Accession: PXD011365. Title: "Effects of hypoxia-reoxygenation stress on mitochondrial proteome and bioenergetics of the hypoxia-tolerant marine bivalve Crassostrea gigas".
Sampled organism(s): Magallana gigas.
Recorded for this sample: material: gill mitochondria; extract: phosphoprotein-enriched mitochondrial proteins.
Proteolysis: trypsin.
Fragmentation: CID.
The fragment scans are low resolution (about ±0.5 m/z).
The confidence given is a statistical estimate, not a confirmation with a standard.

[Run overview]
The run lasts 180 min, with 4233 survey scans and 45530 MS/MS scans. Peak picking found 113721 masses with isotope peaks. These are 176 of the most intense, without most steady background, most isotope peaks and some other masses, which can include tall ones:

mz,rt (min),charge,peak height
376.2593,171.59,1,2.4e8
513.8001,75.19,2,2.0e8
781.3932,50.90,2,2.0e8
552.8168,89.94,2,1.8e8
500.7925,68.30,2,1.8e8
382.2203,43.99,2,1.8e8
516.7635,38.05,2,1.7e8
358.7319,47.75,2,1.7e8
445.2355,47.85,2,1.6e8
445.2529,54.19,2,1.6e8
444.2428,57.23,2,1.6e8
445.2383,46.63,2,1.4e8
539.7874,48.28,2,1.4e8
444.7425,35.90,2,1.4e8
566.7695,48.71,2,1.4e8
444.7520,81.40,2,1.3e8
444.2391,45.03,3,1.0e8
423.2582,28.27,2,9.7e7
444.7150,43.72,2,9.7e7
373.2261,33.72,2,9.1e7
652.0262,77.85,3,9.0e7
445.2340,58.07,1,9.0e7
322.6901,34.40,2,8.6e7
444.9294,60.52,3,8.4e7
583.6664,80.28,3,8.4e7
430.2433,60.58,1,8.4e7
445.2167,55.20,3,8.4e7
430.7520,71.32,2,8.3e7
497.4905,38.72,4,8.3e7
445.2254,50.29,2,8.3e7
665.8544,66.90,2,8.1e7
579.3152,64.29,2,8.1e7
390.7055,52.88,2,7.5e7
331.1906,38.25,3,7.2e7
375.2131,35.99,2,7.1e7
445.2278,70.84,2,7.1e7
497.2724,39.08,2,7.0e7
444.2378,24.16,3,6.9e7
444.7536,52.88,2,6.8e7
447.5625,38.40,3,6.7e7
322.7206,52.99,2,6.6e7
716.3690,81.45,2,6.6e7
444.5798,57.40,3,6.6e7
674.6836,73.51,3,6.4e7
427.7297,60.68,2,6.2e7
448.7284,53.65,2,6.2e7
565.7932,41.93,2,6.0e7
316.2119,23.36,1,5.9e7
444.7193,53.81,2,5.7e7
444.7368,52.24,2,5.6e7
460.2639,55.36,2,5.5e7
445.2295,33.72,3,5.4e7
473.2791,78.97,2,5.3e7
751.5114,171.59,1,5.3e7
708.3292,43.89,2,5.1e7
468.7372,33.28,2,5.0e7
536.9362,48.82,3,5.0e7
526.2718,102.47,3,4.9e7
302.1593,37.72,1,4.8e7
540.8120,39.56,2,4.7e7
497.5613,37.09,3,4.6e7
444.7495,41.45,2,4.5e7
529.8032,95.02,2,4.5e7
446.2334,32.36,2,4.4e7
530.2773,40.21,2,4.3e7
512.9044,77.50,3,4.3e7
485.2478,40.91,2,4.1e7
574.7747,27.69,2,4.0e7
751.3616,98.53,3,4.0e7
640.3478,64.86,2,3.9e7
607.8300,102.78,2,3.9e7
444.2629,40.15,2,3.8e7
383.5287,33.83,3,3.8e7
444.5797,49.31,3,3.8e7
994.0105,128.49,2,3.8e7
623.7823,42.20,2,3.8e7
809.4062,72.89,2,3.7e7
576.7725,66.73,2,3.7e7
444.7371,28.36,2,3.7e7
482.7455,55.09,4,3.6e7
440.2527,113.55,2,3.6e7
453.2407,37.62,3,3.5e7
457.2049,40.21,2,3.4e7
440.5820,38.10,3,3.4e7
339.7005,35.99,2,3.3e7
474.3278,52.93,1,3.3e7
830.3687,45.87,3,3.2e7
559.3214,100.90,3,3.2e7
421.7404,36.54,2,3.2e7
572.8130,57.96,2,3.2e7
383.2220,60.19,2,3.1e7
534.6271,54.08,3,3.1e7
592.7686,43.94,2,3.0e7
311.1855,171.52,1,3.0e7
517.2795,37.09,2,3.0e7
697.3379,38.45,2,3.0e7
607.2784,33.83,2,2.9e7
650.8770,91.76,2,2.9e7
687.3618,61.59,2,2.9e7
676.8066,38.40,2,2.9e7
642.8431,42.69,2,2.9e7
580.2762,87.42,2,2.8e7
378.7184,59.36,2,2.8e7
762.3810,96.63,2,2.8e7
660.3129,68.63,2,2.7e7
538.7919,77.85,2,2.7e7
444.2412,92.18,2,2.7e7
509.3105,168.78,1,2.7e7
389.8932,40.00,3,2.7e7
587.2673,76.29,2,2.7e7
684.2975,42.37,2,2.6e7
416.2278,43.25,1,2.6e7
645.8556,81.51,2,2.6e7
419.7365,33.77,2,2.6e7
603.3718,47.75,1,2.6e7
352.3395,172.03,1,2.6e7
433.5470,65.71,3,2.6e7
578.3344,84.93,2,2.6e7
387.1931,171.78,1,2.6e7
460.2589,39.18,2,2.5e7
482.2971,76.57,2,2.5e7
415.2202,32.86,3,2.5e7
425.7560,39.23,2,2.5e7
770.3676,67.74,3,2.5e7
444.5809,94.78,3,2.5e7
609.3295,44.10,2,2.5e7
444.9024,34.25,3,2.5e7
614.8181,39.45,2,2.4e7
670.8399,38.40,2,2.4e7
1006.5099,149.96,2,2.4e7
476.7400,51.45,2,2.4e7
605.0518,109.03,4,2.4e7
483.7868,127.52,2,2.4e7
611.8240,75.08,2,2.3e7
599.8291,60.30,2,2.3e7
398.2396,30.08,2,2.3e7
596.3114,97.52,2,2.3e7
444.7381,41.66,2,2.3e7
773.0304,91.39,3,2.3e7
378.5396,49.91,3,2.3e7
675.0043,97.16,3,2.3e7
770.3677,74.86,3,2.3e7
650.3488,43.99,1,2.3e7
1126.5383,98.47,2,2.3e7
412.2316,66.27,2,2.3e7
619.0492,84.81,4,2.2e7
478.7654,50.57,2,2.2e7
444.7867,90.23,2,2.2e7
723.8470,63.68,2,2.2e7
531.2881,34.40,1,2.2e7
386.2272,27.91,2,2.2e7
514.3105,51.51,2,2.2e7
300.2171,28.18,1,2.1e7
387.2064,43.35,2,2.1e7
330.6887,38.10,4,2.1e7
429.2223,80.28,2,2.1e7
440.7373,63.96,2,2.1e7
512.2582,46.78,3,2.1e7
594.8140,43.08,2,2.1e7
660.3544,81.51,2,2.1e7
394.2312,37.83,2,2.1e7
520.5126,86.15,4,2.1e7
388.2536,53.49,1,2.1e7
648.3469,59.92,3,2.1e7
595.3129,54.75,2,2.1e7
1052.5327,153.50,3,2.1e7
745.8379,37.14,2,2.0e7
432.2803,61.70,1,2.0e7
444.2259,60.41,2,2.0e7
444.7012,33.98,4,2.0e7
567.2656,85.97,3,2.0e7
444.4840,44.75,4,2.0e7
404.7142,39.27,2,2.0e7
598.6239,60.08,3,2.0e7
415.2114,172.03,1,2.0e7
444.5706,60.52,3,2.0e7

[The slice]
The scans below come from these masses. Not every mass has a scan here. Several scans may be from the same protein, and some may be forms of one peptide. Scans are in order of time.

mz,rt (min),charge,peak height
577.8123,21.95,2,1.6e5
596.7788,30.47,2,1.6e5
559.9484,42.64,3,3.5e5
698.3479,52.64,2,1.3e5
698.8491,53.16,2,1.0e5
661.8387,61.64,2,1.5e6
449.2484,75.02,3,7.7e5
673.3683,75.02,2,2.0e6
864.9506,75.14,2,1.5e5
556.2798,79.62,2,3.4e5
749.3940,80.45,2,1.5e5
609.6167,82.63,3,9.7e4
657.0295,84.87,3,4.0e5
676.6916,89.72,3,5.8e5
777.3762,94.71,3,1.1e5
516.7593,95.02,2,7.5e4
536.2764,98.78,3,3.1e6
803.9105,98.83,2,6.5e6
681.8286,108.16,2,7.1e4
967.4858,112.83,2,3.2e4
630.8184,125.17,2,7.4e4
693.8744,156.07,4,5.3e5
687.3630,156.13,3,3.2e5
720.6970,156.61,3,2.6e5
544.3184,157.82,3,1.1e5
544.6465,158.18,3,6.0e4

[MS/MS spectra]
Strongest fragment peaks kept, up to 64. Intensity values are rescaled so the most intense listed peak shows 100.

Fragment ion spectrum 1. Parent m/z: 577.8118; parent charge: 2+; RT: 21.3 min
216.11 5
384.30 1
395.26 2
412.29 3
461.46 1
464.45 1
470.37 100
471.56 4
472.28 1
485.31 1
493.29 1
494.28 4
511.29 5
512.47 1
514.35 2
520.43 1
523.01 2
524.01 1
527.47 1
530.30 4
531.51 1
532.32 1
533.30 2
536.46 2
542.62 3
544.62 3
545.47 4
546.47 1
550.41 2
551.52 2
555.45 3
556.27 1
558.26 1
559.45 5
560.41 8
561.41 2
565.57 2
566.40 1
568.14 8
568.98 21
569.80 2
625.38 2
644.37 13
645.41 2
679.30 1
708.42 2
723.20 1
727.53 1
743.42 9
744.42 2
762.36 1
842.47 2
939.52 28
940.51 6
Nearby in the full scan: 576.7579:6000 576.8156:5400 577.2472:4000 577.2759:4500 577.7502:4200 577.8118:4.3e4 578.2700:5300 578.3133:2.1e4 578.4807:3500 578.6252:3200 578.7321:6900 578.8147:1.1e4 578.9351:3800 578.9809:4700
Putative peptide: TNPVVNPQGTK, probability 99%
Ion assignments:
216.11 → b2
412.29 → b4
470.37 → y9 2+
494.28 → b5-NH3
511.29 → b5
512.47 → b5 isotope
530.30 → y5
568.98 → prec-H2O 2+
644.37 → y6
645.41 → y6 isotope
743.42 → y7
744.42 → y7 isotope
939.52 → y9
940.51 → y9 isotope

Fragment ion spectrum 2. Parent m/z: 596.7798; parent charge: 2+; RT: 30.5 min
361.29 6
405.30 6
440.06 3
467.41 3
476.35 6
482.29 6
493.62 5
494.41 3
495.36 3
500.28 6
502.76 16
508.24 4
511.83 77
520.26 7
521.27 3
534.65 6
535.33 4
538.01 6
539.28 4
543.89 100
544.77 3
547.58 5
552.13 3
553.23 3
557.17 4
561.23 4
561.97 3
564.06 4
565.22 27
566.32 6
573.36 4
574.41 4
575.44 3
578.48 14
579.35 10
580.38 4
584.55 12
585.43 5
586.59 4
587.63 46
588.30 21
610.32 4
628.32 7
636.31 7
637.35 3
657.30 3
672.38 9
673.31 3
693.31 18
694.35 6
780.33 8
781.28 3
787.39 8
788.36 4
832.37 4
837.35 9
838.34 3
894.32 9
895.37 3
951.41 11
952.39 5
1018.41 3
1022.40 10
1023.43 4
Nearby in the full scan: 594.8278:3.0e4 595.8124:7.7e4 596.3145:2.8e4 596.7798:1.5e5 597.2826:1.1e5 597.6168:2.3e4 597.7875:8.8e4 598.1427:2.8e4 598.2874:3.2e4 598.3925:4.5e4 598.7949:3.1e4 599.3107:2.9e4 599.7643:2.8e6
Putative peptide: AVAGGGSGAGM[Oxidation]WR, probability 99%
Ion assignments:
361.29 → y2
482.29 → b7-H2O
500.28 → b7
502.76 → y11-H2O 2+
508.24 → y3
511.83 → y11 2+
539.28 → b8-H2O
557.17 → b8
565.22 → y4
566.32 → y4 isotope
587.63 → prec-H2O 2+
610.32 → b9-H2O
628.32 → b9
636.31 → y5
637.35 → y5 isotope
657.30 → a10
693.31 → y6
694.35 → y6 isotope
780.33 → y7
781.28 → y7 isotope
832.37 → b11
837.35 → y8
838.34 → y8 isotope
894.32 → y9
895.37 → y9 isotope
951.41 → y10
952.39 → y10 isotope
1018.41 → b12
1022.40 → y11
1023.43 → y11 isotope

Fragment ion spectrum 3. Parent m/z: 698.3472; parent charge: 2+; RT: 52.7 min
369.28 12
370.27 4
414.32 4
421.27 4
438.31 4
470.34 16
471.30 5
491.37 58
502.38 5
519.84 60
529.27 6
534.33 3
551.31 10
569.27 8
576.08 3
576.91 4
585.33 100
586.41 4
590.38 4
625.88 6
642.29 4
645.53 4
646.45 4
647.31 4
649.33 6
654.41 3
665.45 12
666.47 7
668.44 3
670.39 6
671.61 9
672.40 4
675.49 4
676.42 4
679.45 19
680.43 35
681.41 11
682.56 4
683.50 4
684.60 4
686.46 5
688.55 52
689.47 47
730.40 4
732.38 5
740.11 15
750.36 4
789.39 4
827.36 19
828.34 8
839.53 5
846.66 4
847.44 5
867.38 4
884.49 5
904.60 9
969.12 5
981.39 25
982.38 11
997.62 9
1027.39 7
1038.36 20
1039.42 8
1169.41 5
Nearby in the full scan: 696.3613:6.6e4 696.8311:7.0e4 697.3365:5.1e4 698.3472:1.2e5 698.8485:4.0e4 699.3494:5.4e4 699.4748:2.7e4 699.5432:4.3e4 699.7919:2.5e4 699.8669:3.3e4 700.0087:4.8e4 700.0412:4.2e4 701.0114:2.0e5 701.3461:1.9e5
Putative peptide: LLMGPGPSNC[Carbamidomethyl]PPR, probability 99%
Ion assignments:
369.28 → y3
370.27 → y3 isotope
491.37 → y9 2+
519.84 → y10 2+
529.27 → y4
551.31 → b6-H2O
569.27 → b6
585.33 → y11 2+
730.40 → y6
827.36 → y7
828.34 → y7 isotope
884.49 → y8
981.39 → y9
982.38 → y9 isotope
1027.39 → b10
1038.36 → y10
1039.42 → y10 isotope
1169.41 → y11

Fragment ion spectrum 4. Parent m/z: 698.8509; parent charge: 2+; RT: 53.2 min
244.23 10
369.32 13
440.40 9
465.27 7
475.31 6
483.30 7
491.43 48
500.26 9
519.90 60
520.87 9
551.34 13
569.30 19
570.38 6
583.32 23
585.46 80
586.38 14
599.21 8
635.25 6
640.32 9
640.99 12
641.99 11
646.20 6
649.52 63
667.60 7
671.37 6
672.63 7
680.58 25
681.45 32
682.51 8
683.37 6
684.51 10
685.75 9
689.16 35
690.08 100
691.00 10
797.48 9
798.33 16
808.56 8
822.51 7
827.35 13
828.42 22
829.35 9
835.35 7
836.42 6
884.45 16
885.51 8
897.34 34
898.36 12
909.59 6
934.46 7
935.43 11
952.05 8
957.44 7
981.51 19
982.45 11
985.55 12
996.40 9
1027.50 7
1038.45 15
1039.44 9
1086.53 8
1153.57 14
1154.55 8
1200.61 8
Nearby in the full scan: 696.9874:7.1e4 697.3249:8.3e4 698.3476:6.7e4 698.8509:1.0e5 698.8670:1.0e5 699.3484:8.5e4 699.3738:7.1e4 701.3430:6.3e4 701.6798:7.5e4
Putative peptide: LLMGPGPSNC[Carbamidomethyl]PPR at M+1, probability 99%
Ion assignments:
369.32 → y3
491.43 → y9 2+
519.90 → y10 2+
551.34 → b6-H2O
569.30 → b6
570.38 → b6 isotope
585.46 → y11 2+
689.16 → prec-H2O 2+
827.35 → y7
884.45 → y8
885.51 → y8 isotope
981.51 → y9
982.45 → y9 isotope
1027.50 → b10
1038.45 → y10
1039.44 → y10 isotope

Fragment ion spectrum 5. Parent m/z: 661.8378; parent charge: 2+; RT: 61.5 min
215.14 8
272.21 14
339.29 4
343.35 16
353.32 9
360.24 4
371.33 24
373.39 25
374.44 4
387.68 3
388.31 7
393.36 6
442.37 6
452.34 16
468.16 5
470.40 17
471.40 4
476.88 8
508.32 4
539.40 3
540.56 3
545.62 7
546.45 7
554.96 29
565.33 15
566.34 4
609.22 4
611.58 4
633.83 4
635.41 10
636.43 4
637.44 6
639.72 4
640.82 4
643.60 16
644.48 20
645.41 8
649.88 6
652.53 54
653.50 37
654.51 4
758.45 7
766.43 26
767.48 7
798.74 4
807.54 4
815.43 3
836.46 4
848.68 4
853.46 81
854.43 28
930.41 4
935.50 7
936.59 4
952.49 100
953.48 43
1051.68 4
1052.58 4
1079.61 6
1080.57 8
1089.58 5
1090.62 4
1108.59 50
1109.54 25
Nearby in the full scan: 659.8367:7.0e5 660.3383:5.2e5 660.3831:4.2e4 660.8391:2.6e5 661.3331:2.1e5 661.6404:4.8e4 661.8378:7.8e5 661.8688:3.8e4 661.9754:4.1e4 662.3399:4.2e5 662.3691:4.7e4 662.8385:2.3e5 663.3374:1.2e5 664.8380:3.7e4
Putative peptide: TIGVVSNSGDFAR, probability 99%
Ion assignments:
215.14 → b2
272.21 → b3
343.35 → a4
353.32 → b4-H2O
371.33 → b4
393.36 → y3
442.37 → a5
452.34 → b5-H2O
470.40 → b5
471.40 → b5 isotope
476.88 → y9 2+
508.32 → y4
539.40 → b6-H2O
554.96 → y11 2+
565.33 → y5
566.34 → y5 isotope
635.41 → y6-NH3
636.43 → y6-NH3 isotope
758.45 → b8
766.43 → y7
767.48 → y7 isotope
815.43 → b9
836.46 → y8-NH3
853.46 → y8
854.43 → y8 isotope
930.41 → b10
935.50 → y9-NH3
936.59 → y9-NH3 isotope
952.49 → y9
953.48 → y9 isotope
1051.68 → y10
1108.59 → y11
1109.54 → y11 isotope

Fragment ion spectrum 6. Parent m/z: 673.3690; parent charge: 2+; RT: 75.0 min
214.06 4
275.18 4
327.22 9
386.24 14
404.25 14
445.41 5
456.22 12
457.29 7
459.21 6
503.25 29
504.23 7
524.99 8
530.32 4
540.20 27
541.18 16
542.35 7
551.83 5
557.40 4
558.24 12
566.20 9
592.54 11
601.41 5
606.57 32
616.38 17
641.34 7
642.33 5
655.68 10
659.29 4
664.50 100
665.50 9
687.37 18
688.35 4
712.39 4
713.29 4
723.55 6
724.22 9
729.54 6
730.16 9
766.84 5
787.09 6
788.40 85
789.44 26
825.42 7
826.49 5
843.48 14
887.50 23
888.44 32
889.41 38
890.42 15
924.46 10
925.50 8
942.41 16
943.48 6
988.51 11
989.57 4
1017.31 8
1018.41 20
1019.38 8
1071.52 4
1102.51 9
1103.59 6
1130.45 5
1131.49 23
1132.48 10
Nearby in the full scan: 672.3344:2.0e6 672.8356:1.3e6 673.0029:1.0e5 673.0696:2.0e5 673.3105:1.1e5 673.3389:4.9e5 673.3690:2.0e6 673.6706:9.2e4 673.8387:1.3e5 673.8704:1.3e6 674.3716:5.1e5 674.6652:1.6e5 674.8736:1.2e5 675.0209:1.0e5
Putative peptide: SGVNTVTALVEQK, probability 99%
Ion assignments:
275.18 → y2
404.25 → y3
459.21 → b5
503.25 → y4
504.23 → y4 isotope
530.32 → a6
540.20 → b6-H2O
551.83 → y10 2+
558.24 → b6
601.41 → y11 2+
616.38 → y5
641.34 → b7-H2O
659.29 → b7
664.50 → prec-H2O 2+
687.37 → y6
688.35 → y6 isotope
712.39 → b8-H2O
713.29 → b8-NH3
788.40 → y7
789.44 → y7 isotope
825.42 → b9-H2O
843.48 → b9
887.50 → y8
924.46 → b10-H2O
942.41 → b10
943.48 → b10 isotope
988.51 → y9
989.57 → y9 isotope
1071.52 → b11
1102.51 → y10
1103.59 → y10 isotope

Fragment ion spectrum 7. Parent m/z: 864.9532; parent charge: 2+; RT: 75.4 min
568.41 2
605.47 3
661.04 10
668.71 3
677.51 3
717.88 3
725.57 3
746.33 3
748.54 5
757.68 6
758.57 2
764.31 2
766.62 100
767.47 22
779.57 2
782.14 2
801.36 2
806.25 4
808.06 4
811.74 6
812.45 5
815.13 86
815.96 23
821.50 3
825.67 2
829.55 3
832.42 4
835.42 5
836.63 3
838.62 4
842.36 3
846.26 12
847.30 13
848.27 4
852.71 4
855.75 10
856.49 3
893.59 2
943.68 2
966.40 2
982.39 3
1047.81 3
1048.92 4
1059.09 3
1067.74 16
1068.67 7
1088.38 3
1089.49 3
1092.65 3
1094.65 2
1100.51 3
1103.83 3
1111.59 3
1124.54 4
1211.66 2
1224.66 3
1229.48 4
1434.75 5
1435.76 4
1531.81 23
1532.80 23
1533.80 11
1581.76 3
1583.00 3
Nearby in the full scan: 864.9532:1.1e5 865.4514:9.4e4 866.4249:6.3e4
Putative peptide: VPPPINQFSGSQTLDK at M+1, probability 99%
Ion assignments:
717.88 → y13 2+
748.54 → y7
766.62 → y14 2+
815.13 → y15 2+
835.42 → y8
855.75 → prec-H2O 2+
893.59 → b8
1092.65 → y10-H2O
1124.54 → b11
1434.75 → y13
1435.76 → y13 isotope
1531.81 → y14
1532.80 → y14 isotope
1581.76 → b15

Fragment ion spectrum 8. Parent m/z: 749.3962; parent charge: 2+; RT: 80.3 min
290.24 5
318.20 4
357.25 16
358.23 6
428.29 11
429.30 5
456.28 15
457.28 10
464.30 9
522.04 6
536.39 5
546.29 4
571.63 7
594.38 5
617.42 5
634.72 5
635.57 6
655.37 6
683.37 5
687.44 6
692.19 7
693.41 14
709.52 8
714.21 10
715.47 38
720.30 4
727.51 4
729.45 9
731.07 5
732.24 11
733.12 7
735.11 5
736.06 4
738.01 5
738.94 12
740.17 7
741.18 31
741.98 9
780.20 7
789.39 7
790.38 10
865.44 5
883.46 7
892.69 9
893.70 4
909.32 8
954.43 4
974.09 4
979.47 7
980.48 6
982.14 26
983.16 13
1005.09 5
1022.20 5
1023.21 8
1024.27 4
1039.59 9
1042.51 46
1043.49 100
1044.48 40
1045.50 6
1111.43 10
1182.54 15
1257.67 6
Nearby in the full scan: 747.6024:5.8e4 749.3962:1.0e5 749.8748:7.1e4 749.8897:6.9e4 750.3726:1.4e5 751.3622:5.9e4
Putative peptide: no confident match

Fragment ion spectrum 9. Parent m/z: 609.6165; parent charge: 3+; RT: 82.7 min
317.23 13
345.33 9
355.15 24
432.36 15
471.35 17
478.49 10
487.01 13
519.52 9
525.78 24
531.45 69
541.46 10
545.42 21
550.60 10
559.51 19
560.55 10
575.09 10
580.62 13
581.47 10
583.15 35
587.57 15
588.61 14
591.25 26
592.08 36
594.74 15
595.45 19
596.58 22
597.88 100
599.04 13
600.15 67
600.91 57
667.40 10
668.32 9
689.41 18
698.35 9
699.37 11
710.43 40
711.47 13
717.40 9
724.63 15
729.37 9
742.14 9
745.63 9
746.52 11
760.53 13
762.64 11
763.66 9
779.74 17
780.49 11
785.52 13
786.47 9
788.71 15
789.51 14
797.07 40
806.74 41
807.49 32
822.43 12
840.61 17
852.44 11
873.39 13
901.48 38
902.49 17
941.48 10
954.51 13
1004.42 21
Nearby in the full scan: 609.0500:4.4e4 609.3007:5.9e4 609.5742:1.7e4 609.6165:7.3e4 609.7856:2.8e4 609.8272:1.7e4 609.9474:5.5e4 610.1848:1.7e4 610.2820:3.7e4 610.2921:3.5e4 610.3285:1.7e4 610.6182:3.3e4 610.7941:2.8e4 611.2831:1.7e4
Putative peptide: FSTNDKNFYDYSGIR, probability 98%
Ion assignments:
345.33 → y3
432.36 → y4
595.45 → y5
689.41 → y11 2+ or b11-H2O 2+
698.35 → b11 2+
710.43 → y6
711.47 → y6 isotope
742.14 → b12 2+
746.52 → y12 2+
797.07 → y13 2+
840.61 → y14 2+
873.39 → y7
954.51 → b8

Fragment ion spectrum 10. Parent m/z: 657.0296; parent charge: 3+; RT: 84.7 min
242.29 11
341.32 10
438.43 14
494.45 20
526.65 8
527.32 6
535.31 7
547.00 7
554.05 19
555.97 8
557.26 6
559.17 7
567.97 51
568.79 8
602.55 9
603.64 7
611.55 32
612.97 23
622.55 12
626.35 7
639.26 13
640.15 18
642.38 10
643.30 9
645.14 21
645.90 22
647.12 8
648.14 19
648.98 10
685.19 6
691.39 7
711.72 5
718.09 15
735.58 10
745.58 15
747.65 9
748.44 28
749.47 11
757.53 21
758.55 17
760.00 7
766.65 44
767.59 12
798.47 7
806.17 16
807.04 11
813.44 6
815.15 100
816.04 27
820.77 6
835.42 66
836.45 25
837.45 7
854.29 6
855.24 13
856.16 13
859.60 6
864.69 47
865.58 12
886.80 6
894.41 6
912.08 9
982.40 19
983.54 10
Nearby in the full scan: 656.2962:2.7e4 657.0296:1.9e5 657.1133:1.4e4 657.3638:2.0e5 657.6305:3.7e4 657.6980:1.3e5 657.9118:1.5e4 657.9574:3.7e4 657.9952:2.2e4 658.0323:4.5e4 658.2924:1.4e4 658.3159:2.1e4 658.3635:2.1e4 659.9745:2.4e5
Putative peptide: LKVPPPINQFSGSQTLDK, probability 99%
Ion assignments:
242.29 → b2
341.32 → b3
438.43 → b4
494.45 → b9 2+
535.31 → b5
547.00 → y10-H2O 2+
555.97 → y10 2+
567.97 → b10 2+
602.55 → b11-H2O 2+
611.55 → b11 2+
612.97 → y11 2+
640.15 → b12 2+
691.39 → y6
718.09 → y13 2+
745.58 → b7
747.65 → b14 2+
748.44 → y7
749.47 → y7 isotope
766.65 → y14 2+
815.15 → y15 2+
835.42 → y8
836.45 → y8 isotope
859.60 → b8
864.69 → y16 2+
912.08 → b17 2+
982.40 → y9
983.54 → y9 isotope

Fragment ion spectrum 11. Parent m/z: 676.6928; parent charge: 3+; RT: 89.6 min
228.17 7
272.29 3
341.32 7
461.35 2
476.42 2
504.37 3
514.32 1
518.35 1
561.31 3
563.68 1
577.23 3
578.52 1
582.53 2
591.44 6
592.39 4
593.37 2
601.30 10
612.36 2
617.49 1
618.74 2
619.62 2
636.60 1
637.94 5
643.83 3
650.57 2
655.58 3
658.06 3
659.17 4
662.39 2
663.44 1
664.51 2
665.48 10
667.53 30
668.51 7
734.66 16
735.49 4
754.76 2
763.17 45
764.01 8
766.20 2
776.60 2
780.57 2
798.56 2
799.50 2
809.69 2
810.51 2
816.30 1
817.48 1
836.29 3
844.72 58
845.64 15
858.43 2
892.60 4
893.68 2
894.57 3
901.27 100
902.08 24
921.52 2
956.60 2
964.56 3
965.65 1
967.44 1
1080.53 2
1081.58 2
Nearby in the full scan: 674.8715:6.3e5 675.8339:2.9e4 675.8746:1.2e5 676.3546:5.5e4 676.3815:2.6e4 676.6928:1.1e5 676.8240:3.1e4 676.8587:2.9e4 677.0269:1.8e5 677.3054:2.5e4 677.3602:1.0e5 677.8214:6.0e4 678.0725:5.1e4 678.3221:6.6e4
Putative peptide: VQLYGPTNFSPVINHVSR, probability 99%
Ion assignments:
228.17 → b2
341.32 → b3
504.37 → b4
561.31 → b5
601.30 → y16 3+
734.66 → y13 2+
763.17 → y14 2+
844.72 → y15 2+
901.27 → y16 2+
921.52 → y8

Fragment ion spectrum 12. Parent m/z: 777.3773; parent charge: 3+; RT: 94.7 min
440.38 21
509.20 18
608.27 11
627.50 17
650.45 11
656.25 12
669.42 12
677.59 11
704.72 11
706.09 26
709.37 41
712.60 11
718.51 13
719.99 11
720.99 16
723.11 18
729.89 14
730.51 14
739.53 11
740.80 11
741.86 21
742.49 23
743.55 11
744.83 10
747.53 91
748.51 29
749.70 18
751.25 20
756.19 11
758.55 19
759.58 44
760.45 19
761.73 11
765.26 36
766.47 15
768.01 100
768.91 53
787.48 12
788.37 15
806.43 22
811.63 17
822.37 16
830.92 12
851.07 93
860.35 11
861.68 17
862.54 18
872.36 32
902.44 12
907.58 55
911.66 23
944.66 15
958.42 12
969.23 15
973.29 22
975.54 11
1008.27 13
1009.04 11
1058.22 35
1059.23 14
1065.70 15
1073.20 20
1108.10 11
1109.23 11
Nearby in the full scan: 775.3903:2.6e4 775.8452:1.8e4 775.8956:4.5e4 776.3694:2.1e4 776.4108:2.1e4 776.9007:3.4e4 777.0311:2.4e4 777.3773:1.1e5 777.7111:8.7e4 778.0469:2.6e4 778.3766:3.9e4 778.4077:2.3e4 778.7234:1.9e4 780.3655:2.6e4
Putative peptide: SLNAMIGAKPFAAGEYTVDC[Carbamidomethyl]SK, probability 99%
Ion assignments:
509.20 → y4
608.27 → y5
709.37 → y6
723.11 → y13 2+
729.89 → b15 2+
811.63 → b16 2+
822.37 → y15 2+
851.07 → y16 2+
872.36 → y7
907.58 → y17 2+
911.66 → b18 2+
969.23 → b19 2+
973.29 → y18 2+
1058.22 → y9
1059.23 → y9 isotope
1065.70 → y20 2+

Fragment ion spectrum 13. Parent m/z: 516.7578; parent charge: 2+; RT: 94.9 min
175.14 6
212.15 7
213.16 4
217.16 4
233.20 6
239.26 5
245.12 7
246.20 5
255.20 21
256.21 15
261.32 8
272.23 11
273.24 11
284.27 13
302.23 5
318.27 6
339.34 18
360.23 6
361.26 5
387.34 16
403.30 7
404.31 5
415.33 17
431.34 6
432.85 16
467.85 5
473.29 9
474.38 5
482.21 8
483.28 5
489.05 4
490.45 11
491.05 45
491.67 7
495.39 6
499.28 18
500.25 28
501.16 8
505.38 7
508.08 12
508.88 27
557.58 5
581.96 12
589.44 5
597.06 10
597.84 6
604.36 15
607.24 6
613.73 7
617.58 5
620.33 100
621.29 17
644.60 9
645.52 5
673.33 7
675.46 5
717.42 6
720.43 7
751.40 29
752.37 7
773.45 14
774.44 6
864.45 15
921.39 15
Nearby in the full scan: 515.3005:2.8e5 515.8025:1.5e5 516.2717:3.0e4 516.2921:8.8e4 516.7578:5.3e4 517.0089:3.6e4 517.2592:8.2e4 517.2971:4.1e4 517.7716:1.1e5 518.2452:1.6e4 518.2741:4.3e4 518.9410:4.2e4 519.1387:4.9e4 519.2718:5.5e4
Putative peptide: no reliable match

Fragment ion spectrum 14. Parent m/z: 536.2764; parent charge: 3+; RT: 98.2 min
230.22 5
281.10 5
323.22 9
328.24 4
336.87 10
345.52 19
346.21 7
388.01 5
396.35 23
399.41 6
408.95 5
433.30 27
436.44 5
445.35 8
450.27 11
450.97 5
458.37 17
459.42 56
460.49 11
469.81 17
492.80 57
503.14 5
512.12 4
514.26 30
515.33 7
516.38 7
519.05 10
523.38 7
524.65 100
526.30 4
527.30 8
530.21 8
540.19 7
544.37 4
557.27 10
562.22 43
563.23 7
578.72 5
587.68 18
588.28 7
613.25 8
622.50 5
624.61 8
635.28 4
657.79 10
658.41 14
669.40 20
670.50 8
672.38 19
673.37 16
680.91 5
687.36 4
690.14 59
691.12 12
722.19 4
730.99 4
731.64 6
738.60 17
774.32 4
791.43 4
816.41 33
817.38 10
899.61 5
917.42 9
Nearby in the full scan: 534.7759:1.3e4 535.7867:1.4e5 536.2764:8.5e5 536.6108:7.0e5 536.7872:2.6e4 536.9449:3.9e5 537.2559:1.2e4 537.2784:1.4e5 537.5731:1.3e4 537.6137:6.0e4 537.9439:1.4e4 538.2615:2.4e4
Putative peptide: LPMVVEFTQESAQK, probability 90% / RLYQEVQEEKER, probability 5%
Ion assignments, taking the likeliest candidate:
328.24 → y3-H2O
346.21 → y3
396.35 → y7 2+
433.30 → y4
450.27 → b8-H2O 2+
459.42 → b8 2+
469.81 → y8 2+
514.26 → b9-H2O 2+
540.19 → b5
562.22 → y5
563.23 → y5 isotope
587.68 → b10 2+
657.79 → b12-H2O 2+
669.40 → b6
670.50 → b6 isotope
672.38 → y6-H2O
690.14 → y6
691.12 → y6 isotope
730.99 → b13 2+
791.43 → y7
816.41 → b7
817.38 → b7 isotope
917.42 → b8

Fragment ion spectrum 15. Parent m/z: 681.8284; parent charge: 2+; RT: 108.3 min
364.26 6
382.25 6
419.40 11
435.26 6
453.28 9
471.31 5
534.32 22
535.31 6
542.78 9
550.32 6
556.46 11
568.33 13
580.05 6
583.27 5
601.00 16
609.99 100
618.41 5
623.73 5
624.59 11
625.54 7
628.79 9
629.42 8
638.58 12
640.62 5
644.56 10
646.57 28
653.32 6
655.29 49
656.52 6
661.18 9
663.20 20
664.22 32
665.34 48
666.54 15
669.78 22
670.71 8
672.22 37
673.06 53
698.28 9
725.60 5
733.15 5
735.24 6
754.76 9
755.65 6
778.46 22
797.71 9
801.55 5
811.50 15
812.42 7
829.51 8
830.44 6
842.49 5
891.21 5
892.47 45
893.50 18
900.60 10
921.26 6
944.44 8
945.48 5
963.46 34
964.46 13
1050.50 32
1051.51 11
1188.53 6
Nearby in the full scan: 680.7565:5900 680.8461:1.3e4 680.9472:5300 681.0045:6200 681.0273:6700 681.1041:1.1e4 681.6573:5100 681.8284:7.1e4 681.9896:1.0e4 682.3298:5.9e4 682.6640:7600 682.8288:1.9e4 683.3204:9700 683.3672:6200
Putative peptide: SGPASANLMDMLR, probability 99%
Ion assignments:
382.25 → b5-H2O
419.40 → y3
453.28 → b6-H2O
471.31 → b6
534.32 → y4
535.31 → y4 isotope
568.33 → b7-NH3
601.00 → y11-H2O 2+
609.99 → y11 2+
638.58 → y12 2+
665.34 → y5
673.06 → prec-H2O 2+
698.28 → b8
778.46 → y6
811.50 → b9-H2O
829.51 → b9
892.47 → y7
893.50 → y7 isotope
944.44 → b10
963.46 → y8
964.46 → y8 isotope
1050.50 → y9
1051.51 → y9 isotope
1188.53 → b12

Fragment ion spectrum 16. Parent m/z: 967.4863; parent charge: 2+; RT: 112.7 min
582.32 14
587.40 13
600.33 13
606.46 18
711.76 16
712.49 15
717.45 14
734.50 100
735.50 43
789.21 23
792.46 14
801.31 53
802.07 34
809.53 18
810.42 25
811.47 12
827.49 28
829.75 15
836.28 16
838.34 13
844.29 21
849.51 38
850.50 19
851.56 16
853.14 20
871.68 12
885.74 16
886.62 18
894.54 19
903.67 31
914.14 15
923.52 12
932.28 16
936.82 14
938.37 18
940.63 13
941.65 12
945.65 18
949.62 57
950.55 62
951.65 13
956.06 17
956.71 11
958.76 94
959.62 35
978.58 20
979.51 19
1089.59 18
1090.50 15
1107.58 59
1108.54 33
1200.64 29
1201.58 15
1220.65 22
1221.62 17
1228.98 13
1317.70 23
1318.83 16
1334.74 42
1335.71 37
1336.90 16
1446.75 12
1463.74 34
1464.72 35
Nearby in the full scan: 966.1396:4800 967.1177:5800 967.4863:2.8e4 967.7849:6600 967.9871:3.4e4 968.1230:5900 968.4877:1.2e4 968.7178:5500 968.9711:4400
Putative peptide: not identified

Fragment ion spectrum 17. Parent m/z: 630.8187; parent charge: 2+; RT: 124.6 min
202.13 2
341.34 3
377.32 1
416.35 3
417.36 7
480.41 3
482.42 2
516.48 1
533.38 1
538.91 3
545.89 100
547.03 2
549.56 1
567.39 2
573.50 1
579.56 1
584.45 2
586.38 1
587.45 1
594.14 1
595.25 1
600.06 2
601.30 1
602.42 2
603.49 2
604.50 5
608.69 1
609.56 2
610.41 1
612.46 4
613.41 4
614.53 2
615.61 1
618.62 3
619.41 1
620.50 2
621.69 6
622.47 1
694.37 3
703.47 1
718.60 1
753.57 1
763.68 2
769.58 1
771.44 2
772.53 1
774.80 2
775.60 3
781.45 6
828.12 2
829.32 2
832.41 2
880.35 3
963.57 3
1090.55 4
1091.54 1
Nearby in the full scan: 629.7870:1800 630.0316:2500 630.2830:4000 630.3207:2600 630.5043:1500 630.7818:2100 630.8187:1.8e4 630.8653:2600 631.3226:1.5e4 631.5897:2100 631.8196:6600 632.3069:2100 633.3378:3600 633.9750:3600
Putative peptide: GIPLVSWMDDK, probability 99%
Ion assignments:
480.41 → b5
545.89 → y9 2+
602.42 → y10 2+
694.37 → y5
781.45 → y6
880.35 → y7
1090.55 → y9
1091.54 → y9 isotope

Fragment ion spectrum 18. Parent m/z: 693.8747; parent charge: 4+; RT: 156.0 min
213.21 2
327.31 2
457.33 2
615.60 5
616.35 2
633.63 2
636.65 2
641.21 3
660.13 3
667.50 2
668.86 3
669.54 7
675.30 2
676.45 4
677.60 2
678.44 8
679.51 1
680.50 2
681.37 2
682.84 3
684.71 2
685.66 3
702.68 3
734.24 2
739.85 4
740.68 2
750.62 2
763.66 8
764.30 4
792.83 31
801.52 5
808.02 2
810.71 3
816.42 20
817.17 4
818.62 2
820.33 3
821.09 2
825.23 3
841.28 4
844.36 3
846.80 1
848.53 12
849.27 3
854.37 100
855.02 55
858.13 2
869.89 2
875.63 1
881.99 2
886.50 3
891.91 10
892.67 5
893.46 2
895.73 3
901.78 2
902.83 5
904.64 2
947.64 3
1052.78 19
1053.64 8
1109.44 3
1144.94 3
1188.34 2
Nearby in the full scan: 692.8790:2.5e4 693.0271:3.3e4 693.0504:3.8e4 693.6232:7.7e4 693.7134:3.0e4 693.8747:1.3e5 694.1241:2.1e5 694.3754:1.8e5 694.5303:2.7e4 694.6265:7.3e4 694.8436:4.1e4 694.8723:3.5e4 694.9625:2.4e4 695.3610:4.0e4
Putative peptide: VLNASALPLLGHLHPEFTQIMDEVK, probability 90%
Ion assignments:
668.86 → y11 2+
669.54 → b7
763.66 → y20 3+
792.83 → y21 3+
816.42 → y22 3+
844.36 → y7-H2O
848.53 → y23-H2O 3+ or y23-NH3 3+
854.37 → y23 3+
891.91 → y24 3+
1052.78 → y18 2+
1188.34 → y21 2+

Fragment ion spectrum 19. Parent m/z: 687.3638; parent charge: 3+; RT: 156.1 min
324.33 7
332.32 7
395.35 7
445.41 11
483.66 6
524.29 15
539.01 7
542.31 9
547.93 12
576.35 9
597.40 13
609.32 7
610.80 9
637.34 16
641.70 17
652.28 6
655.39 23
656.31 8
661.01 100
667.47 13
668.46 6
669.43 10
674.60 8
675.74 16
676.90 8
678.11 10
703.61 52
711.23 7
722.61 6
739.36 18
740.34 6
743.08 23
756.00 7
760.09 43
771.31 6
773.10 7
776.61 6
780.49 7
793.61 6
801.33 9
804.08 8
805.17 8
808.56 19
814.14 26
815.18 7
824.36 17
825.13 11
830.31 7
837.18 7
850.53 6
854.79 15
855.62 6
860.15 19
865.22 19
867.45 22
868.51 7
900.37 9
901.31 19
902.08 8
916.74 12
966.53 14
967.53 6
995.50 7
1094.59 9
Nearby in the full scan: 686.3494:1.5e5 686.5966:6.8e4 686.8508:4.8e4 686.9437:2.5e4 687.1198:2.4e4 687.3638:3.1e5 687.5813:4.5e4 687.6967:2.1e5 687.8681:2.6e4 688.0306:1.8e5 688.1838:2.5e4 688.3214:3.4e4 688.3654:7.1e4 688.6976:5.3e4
Putative peptide: EVLAEIPDQVVQYMLANK, probability 99%
Ion assignments:
332.32 → y3
445.41 → y4
524.29 → b5-H2O
542.31 → b5
547.93 → b10 2+
576.35 → y5
597.40 → y10 2+ or b11 2+
637.34 → b6-H2O
655.39 → b6
656.31 → b6 isotope
661.01 → b12 2+
703.61 → y12 2+
739.36 → y6
740.34 → y6 isotope
743.08 → b13 2+
760.09 → y13 2+
808.56 → b14 2+
824.36 → y14 2+
860.15 → y15 2+
865.22 → b15 2+
867.45 → y7 or b8
900.37 → b16 2+
916.74 → y16 2+
966.53 → y8
967.53 → y8 isotope
995.50 → b9
1094.59 → b10

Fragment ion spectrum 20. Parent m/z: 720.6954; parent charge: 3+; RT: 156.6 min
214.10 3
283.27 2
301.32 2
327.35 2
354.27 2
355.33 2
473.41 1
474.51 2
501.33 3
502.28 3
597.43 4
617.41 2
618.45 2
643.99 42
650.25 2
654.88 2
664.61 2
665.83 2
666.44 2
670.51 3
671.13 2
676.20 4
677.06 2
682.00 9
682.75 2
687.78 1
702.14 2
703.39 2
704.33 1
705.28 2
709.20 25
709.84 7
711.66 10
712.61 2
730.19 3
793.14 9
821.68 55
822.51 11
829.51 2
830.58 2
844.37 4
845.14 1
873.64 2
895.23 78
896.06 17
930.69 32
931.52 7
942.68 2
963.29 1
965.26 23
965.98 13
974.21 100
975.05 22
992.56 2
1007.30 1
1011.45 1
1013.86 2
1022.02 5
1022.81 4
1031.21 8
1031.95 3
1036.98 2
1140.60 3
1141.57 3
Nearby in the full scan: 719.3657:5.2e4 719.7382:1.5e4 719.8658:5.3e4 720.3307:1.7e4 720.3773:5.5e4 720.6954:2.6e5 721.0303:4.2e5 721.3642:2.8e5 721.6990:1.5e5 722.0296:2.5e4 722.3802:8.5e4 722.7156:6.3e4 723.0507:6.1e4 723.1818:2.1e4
Putative peptide: VNSAFGYASSALYVLDHFAK, probability 99%
Ion assignments:
214.10 → b2
283.27 → b3-H2O
354.27 → b4-H2O
501.33 → b5-H2O
617.41 → y5
676.20 → y12 2+
711.66 → y13 2+
730.19 → y6
793.14 → y14 2+
821.68 → y15 2+
895.23 → y16 2+
930.69 → y17 2+
965.26 → y18-H2O 2+
974.21 → y18 2+
1022.02 → y19-H2O 2+
1031.21 → y19 2+

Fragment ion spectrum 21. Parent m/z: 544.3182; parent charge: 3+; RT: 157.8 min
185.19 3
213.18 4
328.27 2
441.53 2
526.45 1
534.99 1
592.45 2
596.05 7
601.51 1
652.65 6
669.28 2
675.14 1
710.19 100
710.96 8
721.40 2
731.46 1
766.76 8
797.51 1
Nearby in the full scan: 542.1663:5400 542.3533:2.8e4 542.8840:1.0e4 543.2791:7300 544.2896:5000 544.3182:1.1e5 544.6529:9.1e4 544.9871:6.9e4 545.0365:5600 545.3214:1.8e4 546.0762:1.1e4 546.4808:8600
Putative peptide: VLDIVKEIENAFIK, probability 99%
Ion assignments:
185.19 → a2
213.18 → b2
328.27 → b3
596.05 → y10 2+
652.65 → y11 2+
710.19 → y12 2+
721.40 → y6
766.76 → y13 2+
797.51 → b7

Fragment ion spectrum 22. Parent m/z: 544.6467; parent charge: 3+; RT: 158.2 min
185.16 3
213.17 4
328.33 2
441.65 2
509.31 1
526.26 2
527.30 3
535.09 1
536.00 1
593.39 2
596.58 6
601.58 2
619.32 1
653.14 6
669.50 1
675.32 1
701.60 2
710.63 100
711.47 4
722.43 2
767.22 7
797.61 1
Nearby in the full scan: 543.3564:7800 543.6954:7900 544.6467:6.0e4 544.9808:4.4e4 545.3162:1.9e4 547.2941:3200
Putative peptide: VLDIVKEIEDAFIK, probability 99%
Ion assignments:
185.16 → a2
213.17 → b2
596.58 → y10 2+
653.14 → y11 2+
710.63 → y12 2+
722.43 → y6
767.22 → y13 2+
797.61 → b7

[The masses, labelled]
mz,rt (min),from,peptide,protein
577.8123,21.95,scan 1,TNPVVNPQGTK,Caspase family p20 domain-containing protein (K1R6U7)
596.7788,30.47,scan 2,AVAGGGSGAGM[Oxidation]WR,Transport protein Sec61 subunit beta (K1PJ22)
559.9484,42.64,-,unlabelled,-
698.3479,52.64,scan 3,LLMGPGPSNC[Carbamidomethyl]PPR,Alanine--glyoxylate aminotransferase (A0A8W8JU58)
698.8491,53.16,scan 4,LLMGPGPSNC[Carbamidomethyl]PPR at M+1,Alanine--glyoxylate aminotransferase (A0A8W8JU58)
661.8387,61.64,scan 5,TIGVVSNSGDFAR,Endothelin-converting enzyme 1 (A0A8W8NTG4)
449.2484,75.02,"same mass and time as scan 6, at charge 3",SGVNTVTALVEQK,60S ribosomal protein L7a (K1QL67)
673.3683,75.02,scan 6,SGVNTVTALVEQK,60S ribosomal protein L7a (K1QL67)
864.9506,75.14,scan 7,VPPPINQFSGSQTLDK at M+1,60S ribosomal protein L7a (K1QL67)
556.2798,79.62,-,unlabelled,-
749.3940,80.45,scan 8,unlabelled,-
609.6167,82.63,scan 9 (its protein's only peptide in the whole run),FSTNDKNFYDYSGIR,CUB domain-containing protein (A0A8W8K5I6) (rests on one peptide)
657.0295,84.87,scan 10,LKVPPPINQFSGSQTLDK,60S ribosomal protein L7a (K1QL67)
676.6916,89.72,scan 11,VQLYGPTNFSPVINHVSR,Copine-8 (A0A8W8LUJ9)
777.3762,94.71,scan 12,SLNAMIGAKPFAAGEYTVDC[Carbamidomethyl]SK,Lysosomal aspartic protease (K1P5Z3)
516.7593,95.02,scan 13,unlabelled,-
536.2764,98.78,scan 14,LPMVVEFTQESAQK,Protein disulfide-isomerase (A0A8W8IB15)
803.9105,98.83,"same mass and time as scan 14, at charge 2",LPMVVEFTQESAQK,Protein disulfide-isomerase (A0A8W8IB15)
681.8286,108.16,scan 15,SGPASANLMDMLR,Caspase family p20 domain-containing protein (K1R6U7)
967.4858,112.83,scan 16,unlabelled,-
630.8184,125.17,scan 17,GIPLVSWMDDK,Endothelin-converting enzyme 1 (A0A8W8NTG4)
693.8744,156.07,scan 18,VLNASALPLLGHLHPEFTQIMDEVK,Alanine--glyoxylate aminotransferase (A0A8W8JU58)
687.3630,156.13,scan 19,EVLAEIPDQVVQYMLANK,Copine-8 (A0A8W8LUJ9)
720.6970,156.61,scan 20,VNSAFGYASSALYVLDHFAK,Endothelin-converting enzyme 1 (A0A8W8NTG4)
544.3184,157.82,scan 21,VLDIVKEIENAFIK,a variant or close relative of Endothelin-converting enzyme 1 (A0A8W8NTG4)
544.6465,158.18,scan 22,VLDIVKEIEDAFIK,Endothelin-converting enzyme 1 (A0A8W8NTG4)

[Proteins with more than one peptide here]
- Scans 1 and 15: 2 peptides of Caspase family p20 domain-containing protein (CGI_10006605, K1R6U7, Magallana gigas). These scans cover residues 249-259 and 317-329 of its 368 residues.
- Scans 3, 4 and 18: 2 peptides of Alanine--glyoxylate aminotransferase (A0A8W8JU58, Magallana gigas). These scans cover residues 60-97 of its 431 residues.
- Scans 5, 17, 20, 21 and 22: 5 peptides of Endothelin-converting enzyme 1 (A0A8W8NTG4, Magallana gigas) or of its close relatives.
- Scans 6, 7 and 10: 3 peptides of 60S ribosomal protein L7a (CGI_10022058, K1QL67, Magallana gigas). These scans cover residues 94-111 and 160-172 of its 288 residues.
- Scans 11 and 19: 2 peptides of Copine-8 (A0A8W8LUJ9, Magallana gigas). These scans cover residues 393-410 and 514-531 of its 604 residues.